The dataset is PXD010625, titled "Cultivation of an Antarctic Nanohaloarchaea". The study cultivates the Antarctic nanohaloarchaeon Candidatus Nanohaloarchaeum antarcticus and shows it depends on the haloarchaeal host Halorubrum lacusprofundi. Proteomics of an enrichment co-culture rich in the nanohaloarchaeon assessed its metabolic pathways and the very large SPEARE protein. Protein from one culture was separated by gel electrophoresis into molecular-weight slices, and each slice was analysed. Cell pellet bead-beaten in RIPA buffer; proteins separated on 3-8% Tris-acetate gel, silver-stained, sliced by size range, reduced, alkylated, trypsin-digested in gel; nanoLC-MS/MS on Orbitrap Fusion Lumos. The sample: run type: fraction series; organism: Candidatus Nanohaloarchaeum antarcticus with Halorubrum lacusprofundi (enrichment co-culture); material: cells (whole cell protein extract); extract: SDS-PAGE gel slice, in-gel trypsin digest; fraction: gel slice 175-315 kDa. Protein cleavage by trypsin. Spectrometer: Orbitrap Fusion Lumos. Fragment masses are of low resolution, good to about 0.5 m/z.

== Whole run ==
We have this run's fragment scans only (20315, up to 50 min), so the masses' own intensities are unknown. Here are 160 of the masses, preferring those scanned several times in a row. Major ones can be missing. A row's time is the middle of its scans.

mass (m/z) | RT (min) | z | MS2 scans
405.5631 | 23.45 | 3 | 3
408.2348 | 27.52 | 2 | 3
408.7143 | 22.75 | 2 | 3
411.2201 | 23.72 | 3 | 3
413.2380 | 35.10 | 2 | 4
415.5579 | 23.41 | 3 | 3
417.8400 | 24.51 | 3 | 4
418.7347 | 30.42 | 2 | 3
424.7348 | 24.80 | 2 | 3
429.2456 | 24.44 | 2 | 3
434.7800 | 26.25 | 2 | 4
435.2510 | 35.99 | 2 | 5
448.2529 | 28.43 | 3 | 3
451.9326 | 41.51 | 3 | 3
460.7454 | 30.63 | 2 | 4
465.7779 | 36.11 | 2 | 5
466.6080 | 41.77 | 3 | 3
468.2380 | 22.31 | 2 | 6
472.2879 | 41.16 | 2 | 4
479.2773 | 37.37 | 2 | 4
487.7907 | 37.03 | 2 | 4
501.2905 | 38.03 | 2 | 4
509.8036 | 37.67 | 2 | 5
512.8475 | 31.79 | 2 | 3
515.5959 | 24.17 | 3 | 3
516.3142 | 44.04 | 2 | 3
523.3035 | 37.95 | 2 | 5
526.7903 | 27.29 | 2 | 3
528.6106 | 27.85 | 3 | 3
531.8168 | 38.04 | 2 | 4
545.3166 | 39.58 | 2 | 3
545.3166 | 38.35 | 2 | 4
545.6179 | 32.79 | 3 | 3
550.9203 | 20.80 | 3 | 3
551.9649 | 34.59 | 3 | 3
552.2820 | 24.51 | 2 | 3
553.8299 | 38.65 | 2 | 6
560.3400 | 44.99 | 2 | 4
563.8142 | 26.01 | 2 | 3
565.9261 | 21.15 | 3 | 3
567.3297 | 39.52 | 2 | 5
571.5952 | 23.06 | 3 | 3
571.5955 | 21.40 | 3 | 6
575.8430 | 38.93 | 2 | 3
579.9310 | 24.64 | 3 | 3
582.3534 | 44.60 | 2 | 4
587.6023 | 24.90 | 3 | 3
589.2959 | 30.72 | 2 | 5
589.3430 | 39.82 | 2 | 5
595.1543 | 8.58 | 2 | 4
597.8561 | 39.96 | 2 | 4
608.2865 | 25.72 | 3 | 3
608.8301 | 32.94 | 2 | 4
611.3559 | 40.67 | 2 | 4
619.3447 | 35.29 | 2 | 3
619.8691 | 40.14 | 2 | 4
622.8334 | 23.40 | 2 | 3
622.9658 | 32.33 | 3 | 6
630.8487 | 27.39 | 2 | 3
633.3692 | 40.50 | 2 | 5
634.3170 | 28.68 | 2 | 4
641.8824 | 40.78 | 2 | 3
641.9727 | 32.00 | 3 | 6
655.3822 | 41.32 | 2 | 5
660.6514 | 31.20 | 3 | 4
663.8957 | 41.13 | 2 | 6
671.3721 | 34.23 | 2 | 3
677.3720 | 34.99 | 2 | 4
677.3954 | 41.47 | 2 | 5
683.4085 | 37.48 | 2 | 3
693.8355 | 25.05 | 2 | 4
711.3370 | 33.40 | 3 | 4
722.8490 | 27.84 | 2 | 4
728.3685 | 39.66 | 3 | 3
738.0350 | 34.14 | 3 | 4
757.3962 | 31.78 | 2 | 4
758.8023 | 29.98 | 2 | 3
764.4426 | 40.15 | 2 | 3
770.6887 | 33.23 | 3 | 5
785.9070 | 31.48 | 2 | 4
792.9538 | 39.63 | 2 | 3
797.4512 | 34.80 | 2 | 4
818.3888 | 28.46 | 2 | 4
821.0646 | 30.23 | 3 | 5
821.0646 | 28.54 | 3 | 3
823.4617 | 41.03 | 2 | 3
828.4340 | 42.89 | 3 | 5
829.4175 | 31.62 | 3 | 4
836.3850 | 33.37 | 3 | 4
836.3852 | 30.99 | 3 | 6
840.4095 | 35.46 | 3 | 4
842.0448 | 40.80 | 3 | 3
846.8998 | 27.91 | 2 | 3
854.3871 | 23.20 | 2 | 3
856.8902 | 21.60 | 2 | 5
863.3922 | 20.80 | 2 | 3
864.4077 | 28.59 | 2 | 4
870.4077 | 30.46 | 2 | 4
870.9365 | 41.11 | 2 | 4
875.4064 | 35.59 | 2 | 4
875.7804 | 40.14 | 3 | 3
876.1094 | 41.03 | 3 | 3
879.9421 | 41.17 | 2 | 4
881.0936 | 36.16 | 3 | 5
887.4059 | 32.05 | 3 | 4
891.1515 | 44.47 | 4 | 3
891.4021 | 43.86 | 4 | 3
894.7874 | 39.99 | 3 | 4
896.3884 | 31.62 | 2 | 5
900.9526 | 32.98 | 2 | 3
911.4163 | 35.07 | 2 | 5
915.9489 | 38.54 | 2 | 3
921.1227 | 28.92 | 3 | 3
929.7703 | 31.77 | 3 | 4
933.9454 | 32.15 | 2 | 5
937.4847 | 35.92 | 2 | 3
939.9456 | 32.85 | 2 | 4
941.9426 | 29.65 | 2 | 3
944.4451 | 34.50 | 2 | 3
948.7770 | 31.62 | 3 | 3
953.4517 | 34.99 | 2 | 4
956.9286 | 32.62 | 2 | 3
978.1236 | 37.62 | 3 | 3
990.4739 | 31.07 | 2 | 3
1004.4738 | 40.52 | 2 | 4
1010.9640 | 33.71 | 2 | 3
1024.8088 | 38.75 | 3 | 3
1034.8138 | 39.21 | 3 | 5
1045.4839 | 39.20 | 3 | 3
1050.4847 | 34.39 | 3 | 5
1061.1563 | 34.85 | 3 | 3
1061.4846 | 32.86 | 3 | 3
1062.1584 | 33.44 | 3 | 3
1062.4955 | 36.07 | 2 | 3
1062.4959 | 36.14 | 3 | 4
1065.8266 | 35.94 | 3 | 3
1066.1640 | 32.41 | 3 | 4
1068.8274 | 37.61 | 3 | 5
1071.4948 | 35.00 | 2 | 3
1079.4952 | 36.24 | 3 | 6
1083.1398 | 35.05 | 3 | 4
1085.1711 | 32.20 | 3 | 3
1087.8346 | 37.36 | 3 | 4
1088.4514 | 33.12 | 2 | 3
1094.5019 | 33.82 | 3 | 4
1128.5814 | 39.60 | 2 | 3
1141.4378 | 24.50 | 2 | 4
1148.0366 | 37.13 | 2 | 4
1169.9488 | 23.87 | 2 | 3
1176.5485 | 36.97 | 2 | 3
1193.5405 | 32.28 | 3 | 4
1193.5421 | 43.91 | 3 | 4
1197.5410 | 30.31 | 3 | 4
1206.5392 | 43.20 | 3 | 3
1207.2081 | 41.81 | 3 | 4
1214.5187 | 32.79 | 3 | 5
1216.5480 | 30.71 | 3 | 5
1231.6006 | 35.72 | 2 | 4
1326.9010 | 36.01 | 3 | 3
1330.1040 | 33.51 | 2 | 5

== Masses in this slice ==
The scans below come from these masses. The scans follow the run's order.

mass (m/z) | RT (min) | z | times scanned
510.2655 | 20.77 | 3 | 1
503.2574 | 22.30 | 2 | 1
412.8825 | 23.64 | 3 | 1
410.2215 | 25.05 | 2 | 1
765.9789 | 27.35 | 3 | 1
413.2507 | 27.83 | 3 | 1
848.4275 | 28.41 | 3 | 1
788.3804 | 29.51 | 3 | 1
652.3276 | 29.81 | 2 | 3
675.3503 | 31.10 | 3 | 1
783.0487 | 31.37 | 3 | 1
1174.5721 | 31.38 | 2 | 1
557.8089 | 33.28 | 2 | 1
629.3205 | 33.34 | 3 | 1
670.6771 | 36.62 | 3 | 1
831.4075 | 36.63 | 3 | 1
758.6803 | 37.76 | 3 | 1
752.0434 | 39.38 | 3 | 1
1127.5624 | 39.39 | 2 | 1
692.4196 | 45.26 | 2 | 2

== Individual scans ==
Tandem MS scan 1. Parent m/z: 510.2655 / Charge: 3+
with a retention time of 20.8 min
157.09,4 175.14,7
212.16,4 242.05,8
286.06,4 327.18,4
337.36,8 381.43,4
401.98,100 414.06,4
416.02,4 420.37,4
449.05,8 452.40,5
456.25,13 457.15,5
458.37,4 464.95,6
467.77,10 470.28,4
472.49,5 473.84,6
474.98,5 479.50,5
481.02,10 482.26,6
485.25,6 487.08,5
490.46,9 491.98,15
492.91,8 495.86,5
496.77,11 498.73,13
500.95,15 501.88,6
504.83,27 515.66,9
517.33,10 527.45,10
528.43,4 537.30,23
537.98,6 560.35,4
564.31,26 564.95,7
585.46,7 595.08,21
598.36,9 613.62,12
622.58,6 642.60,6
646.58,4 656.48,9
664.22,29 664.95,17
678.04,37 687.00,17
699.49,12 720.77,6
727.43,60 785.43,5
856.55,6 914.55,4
What it could be:
#1 AIRDAAEERDVQR	99%
Peak labels: y1 (175.14), y5++ (337.36), y6++ (401.98), y11+++ (449.05), b4 (456.25), b4 isotope (457.15), y4 (517.33), b5 (527.45), b5 isotope (528.43), y9++ (537.30), b10++ (564.31), y10++ (595.08), b6 (598.36), y5-NH3 (656.48), b12++ (678.04), b7 (727.43), y6-NH3 (785.43), b8 (856.55)

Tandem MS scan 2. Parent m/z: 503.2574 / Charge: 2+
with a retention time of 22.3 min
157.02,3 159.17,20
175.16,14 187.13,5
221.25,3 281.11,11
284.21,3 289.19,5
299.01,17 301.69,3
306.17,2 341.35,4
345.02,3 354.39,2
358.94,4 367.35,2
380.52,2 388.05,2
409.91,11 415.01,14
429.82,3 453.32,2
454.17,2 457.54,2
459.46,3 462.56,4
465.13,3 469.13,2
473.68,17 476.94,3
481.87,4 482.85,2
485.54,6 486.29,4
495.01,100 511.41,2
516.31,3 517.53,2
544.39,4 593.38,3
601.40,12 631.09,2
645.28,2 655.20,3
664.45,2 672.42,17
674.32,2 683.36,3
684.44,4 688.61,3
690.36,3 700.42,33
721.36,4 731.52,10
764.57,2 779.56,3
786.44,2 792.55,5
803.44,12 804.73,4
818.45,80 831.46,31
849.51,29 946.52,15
What it could be:
#1 RGAQMGVMR	99%
Peak labels: y1 (175.16), y2-NH3 (289.19), b5 (544.39), y5 (593.38), b6 (601.40), a7 (672.42), b7-NH3 (683.36), b7 (700.42), y6 (721.36), y7 (792.55), a8 (803.44), b8 (831.46), y8 (849.51)

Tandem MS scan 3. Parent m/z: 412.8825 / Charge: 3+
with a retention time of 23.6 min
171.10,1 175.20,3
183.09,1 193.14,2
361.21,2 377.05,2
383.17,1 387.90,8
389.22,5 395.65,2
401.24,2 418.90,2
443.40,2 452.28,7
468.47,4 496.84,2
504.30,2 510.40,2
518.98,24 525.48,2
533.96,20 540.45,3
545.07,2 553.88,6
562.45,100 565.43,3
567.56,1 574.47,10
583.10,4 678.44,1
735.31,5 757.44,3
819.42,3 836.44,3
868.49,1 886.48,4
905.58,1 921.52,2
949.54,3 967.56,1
What it could be:
#1 LGYENRDTIR	99%
Peak labels: y1 (175.20), y6++ (387.90), y3 (389.22), y7++ (452.28), y8++ (533.96), y9++ (562.45), y6-NH3 (757.44), y7-NH3 (886.48), b8 (949.54)

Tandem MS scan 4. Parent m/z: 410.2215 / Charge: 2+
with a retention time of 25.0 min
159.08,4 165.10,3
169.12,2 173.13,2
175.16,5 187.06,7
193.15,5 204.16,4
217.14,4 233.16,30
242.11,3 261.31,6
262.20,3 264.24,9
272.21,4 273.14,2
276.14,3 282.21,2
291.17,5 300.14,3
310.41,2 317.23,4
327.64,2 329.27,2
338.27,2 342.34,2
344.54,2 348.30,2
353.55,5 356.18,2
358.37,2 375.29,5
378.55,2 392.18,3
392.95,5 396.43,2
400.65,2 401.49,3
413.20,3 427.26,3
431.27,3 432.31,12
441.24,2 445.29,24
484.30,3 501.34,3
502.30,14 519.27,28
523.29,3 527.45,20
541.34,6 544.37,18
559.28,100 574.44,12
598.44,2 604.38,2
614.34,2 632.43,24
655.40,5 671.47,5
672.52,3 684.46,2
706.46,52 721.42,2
What it could be:
#1 LFGGPGSGK	99%
Peak labels: y2 (204.16), a2 (233.16), b2 (261.31), y3 (291.17), b3-H2O (300.14), y4 (348.30), b4 (375.29), y5-H2O (427.26), y5 (445.29), y6-H2O (484.30), a6 (501.34), y6 (502.30), y7-H2O (541.34), y7 (559.28), b7-H2O (598.44), b8-H2O (655.40), y8 (706.46)

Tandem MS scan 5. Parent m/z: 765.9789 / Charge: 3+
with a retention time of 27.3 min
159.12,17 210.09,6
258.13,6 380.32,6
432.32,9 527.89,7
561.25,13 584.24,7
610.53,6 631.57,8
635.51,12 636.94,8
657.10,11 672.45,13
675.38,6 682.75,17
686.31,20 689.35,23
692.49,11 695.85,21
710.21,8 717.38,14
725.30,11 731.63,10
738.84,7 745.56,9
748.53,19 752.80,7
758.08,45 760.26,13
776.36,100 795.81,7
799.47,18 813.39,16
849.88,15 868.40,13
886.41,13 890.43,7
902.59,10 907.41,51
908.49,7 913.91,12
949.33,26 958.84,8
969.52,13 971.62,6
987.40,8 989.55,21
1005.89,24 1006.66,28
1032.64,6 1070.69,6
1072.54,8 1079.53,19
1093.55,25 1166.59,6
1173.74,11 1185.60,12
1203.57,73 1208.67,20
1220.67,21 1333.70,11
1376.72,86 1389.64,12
What it could be:
#1 MGETHDGASTTDWMSQEQER	99%
Peak labels: immonium W (159.12), y3 (432.32), y4 (561.25), y5-NH3 (672.45), b13-H2O++ (686.31), y5 (689.35), b7-H2O (710.21), p-H2O+++ (760.26), y6 (776.36), b8 (799.47), y14++ (813.39), b16++ or b9-H2O (868.40), b9 (886.41), y7-NH3 (890.43), y7 (907.41), y7 isotope (908.49), b10-H2O (969.52), b10 (987.40), y8 (1093.55), b12-H2O (1185.60), b12 (1203.57), y9 (1208.67), b13 (1389.64)

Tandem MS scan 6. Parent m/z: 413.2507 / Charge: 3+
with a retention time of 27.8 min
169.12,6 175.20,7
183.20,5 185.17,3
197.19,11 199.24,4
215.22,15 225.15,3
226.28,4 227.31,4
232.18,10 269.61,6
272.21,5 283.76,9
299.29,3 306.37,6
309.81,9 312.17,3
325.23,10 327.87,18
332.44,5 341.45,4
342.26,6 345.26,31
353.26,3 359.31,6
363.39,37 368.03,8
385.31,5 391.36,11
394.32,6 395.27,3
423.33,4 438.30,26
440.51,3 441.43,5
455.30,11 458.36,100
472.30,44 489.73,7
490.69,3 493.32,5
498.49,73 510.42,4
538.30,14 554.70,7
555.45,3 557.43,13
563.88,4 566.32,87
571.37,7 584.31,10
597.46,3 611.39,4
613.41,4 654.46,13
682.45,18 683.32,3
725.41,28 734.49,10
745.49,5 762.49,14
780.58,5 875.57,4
What it could be:
#1 EIGRQPVLLGR	99%
Peak labels: y1 (175.20), a2 or y2-NH3 (215.22), b2-H2O (225.15), y2 (232.18), a3 (272.21), b5-H2O++ (283.76), y6++ (327.87), y3 (345.26), b4-H2O or b8-H2O++ (438.30), y4 (458.36), y9++ (498.49), y5 (557.43), b5-H2O (566.32), b5 (584.31), y6 (654.46), b7-H2O (762.49), b7 (780.58), b8-H2O (875.57)

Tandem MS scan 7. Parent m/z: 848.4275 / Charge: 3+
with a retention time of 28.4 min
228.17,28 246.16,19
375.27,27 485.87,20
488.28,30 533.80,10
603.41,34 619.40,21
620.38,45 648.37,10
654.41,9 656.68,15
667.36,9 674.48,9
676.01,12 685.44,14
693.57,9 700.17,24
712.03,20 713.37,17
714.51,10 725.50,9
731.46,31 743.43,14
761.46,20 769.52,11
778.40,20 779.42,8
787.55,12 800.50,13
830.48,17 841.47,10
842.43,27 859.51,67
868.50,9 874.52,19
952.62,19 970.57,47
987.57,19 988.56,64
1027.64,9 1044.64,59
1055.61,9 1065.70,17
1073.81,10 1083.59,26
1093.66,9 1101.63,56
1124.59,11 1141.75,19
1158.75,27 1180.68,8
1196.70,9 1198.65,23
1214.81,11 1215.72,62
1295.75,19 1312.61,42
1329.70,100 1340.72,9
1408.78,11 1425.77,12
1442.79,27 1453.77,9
What it could be:
#1 VNITKEDSTIINGNGQQQDIEAR	99%
Peak labels: y2 (246.16), y3 (375.27), y4 (488.28), y5 (603.41), b6-H2O (667.36), b6 (685.44), b13++ (693.57), y6 (731.46), y14++ (778.40), b7 (800.50), y7-H2O (841.47), y7 (859.51), b9-H2O or y8-NH3 (970.57), y8 (987.57), b9 (988.56), y9 (1044.64), b10-H2O (1083.59), b10 (1101.63), y10 (1158.75), b11-H2O (1196.70), y11-NH3 (1198.65), b11 (1214.81), y11 (1215.72), y12 (1329.70), y13-NH3 (1425.77), y13 (1442.79)

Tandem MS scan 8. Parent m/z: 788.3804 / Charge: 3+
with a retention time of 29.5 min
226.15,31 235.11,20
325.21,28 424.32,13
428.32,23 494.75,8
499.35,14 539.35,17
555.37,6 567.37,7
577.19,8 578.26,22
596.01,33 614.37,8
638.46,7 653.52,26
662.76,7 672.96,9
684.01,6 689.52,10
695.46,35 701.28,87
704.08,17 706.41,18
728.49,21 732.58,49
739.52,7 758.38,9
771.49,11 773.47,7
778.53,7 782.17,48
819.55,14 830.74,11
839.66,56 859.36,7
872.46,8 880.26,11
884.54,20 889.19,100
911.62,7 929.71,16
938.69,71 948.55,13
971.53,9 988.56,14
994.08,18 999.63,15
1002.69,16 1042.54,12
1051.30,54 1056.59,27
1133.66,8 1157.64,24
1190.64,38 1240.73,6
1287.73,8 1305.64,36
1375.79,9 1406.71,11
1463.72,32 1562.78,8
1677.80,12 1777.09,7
What it could be:
#1 ALQNQGYNVAM[Oxidation]TGDGVNDAPALK	99%
Peak labels: y4 (428.32), b9++ (494.75), y5 (499.35), b5 (555.37), y6 (614.37), y7 (728.49), b7-NH3 (758.38), p-H2O+++ (782.17), b8-NH3 (872.46), y9 (884.54), b9-NH3 (971.53), b9 (988.56), y10 (999.63), b10-NH3 (1042.54), y11 (1056.59), y12 (1157.64), y14 (1375.79)

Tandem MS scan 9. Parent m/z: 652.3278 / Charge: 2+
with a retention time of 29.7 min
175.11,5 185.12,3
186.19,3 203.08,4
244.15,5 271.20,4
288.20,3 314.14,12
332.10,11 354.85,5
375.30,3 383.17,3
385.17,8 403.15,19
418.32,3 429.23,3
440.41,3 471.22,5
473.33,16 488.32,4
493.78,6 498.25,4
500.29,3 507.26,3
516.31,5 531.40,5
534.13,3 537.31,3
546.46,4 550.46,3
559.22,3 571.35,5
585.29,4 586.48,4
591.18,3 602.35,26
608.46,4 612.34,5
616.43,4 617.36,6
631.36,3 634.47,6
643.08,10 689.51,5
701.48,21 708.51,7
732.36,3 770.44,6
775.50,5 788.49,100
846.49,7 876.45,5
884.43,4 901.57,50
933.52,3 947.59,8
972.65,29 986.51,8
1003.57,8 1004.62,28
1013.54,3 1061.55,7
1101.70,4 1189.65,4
What it could be:
#1 DSEALSVEGLQR	98%
Peak labels: b2-H2O (185.12), b2 (203.08), b3-H2O (314.14), b3 (332.10), a4 (375.30), b4-H2O (385.17), b4 (403.15), y4 (473.33), a5 (488.32), b5-H2O (498.25), b5 (516.31), y5 (602.35), p-H2O++ (643.08), y6 (701.48), y7-H2O (770.44), y7 (788.49), y8 (901.57), y9 (972.65), y10 (1101.70)

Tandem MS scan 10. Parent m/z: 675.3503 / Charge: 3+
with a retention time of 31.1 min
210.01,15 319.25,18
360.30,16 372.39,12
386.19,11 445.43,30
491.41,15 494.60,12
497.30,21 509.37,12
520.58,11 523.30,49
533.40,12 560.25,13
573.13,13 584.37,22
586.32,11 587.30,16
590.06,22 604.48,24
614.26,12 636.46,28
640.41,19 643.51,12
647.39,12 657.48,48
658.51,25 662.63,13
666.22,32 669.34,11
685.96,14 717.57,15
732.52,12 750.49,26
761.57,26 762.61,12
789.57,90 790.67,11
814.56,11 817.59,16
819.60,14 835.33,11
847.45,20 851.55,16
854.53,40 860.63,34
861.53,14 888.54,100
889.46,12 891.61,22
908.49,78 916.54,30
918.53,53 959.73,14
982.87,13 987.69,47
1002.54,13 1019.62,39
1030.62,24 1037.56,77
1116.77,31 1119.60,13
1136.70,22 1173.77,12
What it could be:
#1 AYARPVMVVEGTNLYGQR	99%
Peak labels: y3 (360.30), b9++ (494.60), y4 (523.30), y5 (636.46), b6-H2O (640.41), b13-H2O++ (685.96), y6-H2O (732.52), y6 (750.49), b7 (789.57), b7 isotope (790.67), y7 (851.55), b8 (888.54), b8 isotope (889.46), y8 (908.49), b17-H2O++ (916.54), b9 (987.69), y9 (1037.56), b10 (1116.77), y10 (1136.70), b11 (1173.77)

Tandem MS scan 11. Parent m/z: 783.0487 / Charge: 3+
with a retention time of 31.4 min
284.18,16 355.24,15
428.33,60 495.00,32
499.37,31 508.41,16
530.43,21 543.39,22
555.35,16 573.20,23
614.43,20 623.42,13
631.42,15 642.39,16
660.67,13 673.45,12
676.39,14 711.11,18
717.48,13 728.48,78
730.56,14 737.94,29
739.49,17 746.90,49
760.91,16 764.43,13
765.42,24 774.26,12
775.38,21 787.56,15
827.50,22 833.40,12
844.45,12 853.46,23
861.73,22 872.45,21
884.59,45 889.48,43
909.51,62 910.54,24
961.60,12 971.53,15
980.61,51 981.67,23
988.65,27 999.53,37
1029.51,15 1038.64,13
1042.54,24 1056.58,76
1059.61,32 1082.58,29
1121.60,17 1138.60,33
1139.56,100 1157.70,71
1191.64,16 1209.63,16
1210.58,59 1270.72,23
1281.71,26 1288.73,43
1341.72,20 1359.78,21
Against scan 8, the neutral mass is about 16.00 Da lighter. The peaks in common include that scan's y4, y5, y6, y7, y9, y10, y11 and y12. Moved by the same mass: scan 8's y14 to 1359.78.
What it could be:
#1 ALQNQGYNVAMTGDGVNDAPALK	99%
Peak labels: y4 (428.33), b9++ (495.00), y5 (499.37), b5 (555.35), y6 (614.43), y7 (728.48), b15++ (760.91), b7 (775.38), y8 (827.50), b8-NH3 (872.45), y9 (884.59), b8 (889.48), b9-NH3 (971.53), b9 (988.65), y10 (999.53), y11-H2O (1038.64), b10-NH3 (1042.54), y11 (1056.58), b10 (1059.61), y22++ (1138.60), y12 (1157.70), y13-H2O (1270.72), y13 (1288.73), y14-H2O (1341.72), y14 (1359.78)

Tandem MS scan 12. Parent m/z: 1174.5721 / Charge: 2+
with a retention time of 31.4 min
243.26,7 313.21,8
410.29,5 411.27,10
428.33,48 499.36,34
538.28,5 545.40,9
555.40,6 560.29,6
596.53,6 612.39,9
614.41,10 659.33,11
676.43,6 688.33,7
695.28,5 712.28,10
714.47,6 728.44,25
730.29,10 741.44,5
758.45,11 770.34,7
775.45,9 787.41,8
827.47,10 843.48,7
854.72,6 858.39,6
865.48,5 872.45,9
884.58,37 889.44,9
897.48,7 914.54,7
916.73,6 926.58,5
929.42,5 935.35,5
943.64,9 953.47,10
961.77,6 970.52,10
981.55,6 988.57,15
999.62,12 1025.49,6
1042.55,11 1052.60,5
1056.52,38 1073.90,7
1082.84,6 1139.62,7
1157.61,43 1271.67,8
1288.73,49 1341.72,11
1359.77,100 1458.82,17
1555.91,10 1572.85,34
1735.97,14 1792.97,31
What it could be:
#1 ALQNQGYNVAMTGDGVNDAPALK with an M+1 precursor	99%
Peak labels: y2-NH3 (243.26), b3 (313.21), b4-NH3 (410.29), y4-NH3 (411.27), y4 (428.33), y5 (499.36), b5-NH3 (538.28), b5 (555.40), y6-H2O (596.53), b6 (612.39), y6 (614.41), y7 (728.44), y15++ (730.29), b7-NH3 (758.45), b7 (775.45), y8 (827.47), b8-NH3 (872.45), y9 (884.58), b8 (889.44), b9-H2O (970.52), y10-H2O (981.55), b9 (988.57), y10 (999.62), b10-NH3 (1042.55), y11 (1056.52), y12-H2O (1139.62), y12 (1157.61), y13-NH3 (1271.67), y13 (1288.73), y14-H2O (1341.72), y14 (1359.77), y15 (1458.82), y16-NH3 (1555.91), y16 (1572.85), y17 (1735.97), y18 (1792.97)

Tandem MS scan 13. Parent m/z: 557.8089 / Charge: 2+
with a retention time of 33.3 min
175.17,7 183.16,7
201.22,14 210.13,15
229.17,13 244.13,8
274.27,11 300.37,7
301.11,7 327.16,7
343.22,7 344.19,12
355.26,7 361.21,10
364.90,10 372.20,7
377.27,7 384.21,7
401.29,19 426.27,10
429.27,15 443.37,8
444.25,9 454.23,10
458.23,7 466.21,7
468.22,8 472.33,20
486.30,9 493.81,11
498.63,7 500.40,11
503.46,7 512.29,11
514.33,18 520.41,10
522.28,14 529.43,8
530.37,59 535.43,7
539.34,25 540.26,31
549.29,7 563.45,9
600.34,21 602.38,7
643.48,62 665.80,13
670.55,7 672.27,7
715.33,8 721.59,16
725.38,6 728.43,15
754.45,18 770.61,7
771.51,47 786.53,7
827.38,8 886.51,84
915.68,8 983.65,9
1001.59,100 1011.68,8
What it could be:
#1 LDDQIELLR	99%
Peak labels: y1 (175.17), a2 (201.22), b2 (229.17), b3-NH3 (327.16), b3 (344.19), y6-H2O++ (377.27), y3-NH3 (384.21), y3 (401.29), a4 or y7++ (444.25), b4-H2O (454.23), b4 (472.33), y4 (530.37), y5 (643.48), y6-NH3 (754.45), y6 (771.51), b7 (827.38), y7 (886.51), y8 (1001.59)

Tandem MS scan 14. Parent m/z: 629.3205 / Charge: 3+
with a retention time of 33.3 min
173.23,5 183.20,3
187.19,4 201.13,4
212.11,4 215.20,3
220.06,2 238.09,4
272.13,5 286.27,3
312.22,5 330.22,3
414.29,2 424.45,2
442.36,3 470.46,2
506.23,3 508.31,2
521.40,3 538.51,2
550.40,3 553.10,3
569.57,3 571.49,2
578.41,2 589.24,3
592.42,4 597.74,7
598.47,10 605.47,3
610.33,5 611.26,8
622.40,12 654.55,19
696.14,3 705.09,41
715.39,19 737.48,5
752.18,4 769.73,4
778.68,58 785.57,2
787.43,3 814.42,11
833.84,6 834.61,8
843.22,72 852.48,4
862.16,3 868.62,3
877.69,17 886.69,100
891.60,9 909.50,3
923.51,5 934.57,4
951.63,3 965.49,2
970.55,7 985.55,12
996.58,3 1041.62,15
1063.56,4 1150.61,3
What it could be:
#1 LSEFTLSRVDDTFAQR with an M+1 precursor	99%
Peak labels: a2 (173.23), b2-H2O (183.20), b2 (201.13), y2-NH3 (286.27), b3 (330.22), y4 (521.40), b5 (578.41), y5 (622.40), y11++ (654.55), y12++ (705.09), y6 (737.48), y13++ (778.68), y14++ (843.22), y7 (852.48), y15-H2O++ (877.69), y15++ (886.69), b8 (934.57), y8 (951.63)

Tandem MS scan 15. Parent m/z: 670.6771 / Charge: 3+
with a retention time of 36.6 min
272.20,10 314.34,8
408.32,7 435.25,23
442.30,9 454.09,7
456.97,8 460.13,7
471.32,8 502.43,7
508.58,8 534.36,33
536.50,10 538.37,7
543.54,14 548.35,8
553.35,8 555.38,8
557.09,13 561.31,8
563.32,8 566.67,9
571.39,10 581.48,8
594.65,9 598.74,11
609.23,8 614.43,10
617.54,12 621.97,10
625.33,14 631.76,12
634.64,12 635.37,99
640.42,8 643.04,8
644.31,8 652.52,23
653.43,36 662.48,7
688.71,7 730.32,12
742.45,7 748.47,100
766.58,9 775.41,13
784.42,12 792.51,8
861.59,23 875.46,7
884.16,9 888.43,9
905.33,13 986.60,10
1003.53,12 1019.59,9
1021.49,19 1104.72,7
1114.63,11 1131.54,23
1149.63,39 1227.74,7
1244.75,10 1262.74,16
What it could be:
#1 EDYAGKELDQILTVYPR	99%
Peak labels: y2 (272.20), b3 (408.32), y3 (435.25), b9-H2O++ (502.43), y4 (534.36), b11++ (631.76), y5 (635.37), y6 (748.47), y13++ (766.58), b7-H2O (775.41), y7 (861.59), b8-H2O (888.43), b9-H2O (1003.53), b9 (1021.49), y9 (1104.72), b10-H2O (1131.54), b10 (1149.63), b11 (1262.74)

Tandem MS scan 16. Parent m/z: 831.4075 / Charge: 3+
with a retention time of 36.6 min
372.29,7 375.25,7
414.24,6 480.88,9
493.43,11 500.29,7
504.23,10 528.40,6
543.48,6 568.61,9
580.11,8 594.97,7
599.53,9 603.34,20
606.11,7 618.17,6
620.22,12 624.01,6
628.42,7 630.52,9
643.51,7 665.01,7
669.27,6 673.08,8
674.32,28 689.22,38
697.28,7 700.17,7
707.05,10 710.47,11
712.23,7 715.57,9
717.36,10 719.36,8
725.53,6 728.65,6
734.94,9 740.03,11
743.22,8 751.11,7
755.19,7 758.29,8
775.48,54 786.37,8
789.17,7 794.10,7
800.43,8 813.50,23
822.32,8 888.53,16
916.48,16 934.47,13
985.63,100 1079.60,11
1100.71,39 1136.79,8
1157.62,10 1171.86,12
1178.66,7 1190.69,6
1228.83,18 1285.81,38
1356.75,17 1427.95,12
What it could be:
#1 AFSAGADVQSMAAGGADPITAVELSR	99%
Peak labels: y3 (375.25), y9++ (493.43), y4 (504.23), y5 (603.34), b7 (620.22), b14-H2O++ (624.01), y13++ (643.51), y6 (674.32), b8 (719.36), y7 (775.48), b18-H2O++ (794.10), y8 (888.53), b10-H2O (916.48), b10 (934.47), y9 (985.63), y10 (1100.71), y11 (1171.86), y12 (1228.83), y13 (1285.81), y14 (1356.75), y15 (1427.95)

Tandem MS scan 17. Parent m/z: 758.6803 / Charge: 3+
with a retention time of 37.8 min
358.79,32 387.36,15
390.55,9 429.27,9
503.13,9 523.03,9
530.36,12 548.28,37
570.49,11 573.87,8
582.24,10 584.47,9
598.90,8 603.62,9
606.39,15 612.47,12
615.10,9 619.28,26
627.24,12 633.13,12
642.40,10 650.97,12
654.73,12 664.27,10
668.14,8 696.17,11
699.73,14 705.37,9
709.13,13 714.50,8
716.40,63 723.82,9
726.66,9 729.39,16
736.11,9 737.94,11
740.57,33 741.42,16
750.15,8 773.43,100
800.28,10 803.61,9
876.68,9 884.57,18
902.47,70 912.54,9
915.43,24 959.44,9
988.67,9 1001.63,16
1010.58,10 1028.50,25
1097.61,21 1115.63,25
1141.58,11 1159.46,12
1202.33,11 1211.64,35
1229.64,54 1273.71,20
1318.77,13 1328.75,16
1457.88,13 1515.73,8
What it could be: no confident match

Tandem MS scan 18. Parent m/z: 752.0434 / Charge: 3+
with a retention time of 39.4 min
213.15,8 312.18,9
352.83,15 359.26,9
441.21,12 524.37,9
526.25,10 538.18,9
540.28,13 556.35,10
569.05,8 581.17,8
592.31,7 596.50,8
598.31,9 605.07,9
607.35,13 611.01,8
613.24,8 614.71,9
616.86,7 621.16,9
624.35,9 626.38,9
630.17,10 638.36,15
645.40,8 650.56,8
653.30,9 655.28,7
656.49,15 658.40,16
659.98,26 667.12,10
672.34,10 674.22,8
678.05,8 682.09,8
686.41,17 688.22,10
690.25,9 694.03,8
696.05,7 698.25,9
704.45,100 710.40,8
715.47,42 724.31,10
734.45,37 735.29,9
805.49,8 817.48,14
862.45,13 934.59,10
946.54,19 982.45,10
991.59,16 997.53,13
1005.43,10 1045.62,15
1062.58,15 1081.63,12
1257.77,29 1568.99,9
What it could be:
#1 NVASWQPDVPDVELPFTPSR	90%
Peak labels: y6++ (352.83), y3 (359.26), b5-H2O (540.28), y10++ (581.17), b11-H2O++ (596.50), y5 (607.35), b12++ (655.28), a6 (658.40), b6 (686.41), y6 (704.45), b13-H2O++ (710.40), y7 (817.48), y8 (946.54), b9 (997.53), y9 (1045.62), y11 (1257.77), y14 (1568.99)

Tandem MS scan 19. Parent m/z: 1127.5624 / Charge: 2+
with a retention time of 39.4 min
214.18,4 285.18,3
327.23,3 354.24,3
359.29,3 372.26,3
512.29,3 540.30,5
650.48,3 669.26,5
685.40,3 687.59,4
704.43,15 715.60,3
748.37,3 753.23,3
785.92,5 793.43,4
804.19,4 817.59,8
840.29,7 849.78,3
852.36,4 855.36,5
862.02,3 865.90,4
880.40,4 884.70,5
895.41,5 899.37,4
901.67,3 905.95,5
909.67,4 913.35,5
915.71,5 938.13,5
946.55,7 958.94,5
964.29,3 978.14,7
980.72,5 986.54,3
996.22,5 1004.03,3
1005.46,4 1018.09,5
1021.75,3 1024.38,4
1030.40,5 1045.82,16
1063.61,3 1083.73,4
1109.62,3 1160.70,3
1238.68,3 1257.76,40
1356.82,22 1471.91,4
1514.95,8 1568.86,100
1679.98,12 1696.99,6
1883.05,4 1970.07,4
The same neutral mass as scan 18, in a different charge state and at about the same time. Recurring here: scan 18's y3, y6, y7, y8, y9, y11 and y14.
What it could be:
#1 NVASWQPDVPDVELPFTPSR	99%
Peak labels: b2 (214.18), b3 (285.18), b4-H2O (354.24), y3 (359.29), b4 (372.26), b5-H2O (540.30), b6-NH3 (669.26), y6 (704.43), y7 (817.59), b8-H2O (880.40), y8 (946.55), y9 (1045.82), y10 (1160.70), y11 (1257.76), y12 (1356.82), y13 (1471.91), y14 (1568.86), y15-NH3 (1679.98), y15 (1696.99), y16 (1883.05), y17 (1970.07)

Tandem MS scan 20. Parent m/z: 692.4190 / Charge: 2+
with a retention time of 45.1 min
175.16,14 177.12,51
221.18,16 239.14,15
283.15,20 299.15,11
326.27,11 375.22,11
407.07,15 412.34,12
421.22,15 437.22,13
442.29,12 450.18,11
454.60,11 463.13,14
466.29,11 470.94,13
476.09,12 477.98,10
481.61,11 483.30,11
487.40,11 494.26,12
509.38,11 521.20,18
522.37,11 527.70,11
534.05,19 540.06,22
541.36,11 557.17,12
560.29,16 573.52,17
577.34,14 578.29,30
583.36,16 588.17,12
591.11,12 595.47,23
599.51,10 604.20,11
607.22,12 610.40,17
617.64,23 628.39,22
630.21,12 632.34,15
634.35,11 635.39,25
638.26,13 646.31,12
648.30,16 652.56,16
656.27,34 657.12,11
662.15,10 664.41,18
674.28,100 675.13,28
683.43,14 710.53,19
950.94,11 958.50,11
What it could be: not identified

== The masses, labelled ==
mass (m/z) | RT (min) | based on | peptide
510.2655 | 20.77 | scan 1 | AIRDAAEERDVQR
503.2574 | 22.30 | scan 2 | RGAQMGVMR
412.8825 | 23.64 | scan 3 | LGYENRDTIR
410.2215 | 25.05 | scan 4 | LFGGPGSGK
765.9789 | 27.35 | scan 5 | MGETHDGASTTDWMSQEQER
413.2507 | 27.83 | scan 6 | EIGRQPVLLGR
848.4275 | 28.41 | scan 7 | VNITKEDSTIINGNGQQQDIEAR
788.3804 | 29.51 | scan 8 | ALQNQGYNVAM[Oxidation]TGDGVNDAPALK
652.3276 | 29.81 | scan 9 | DSEALSVEGLQR
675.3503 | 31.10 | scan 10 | AYARPVMVVEGTNLYGQR
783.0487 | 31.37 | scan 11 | ALQNQGYNVAMTGDGVNDAPALK
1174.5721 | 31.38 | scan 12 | ALQNQGYNVAMTGDGVNDAPALK with an M+1 precursor
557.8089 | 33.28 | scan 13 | LDDQIELLR
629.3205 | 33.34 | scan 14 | LSEFTLSRVDDTFAQR with an M+1 precursor
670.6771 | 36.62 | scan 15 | EDYAGKELDQILTVYPR
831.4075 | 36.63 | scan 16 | AFSAGADVQSMAAGGADPITAVELSR
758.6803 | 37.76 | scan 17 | unknown
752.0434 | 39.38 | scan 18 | NVASWQPDVPDVELPFTPSR
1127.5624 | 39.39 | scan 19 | NVASWQPDVPDVELPFTPSR
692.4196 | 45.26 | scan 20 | probably an ethoxylated polymer, in a series 44.026 Da apart in neutral mass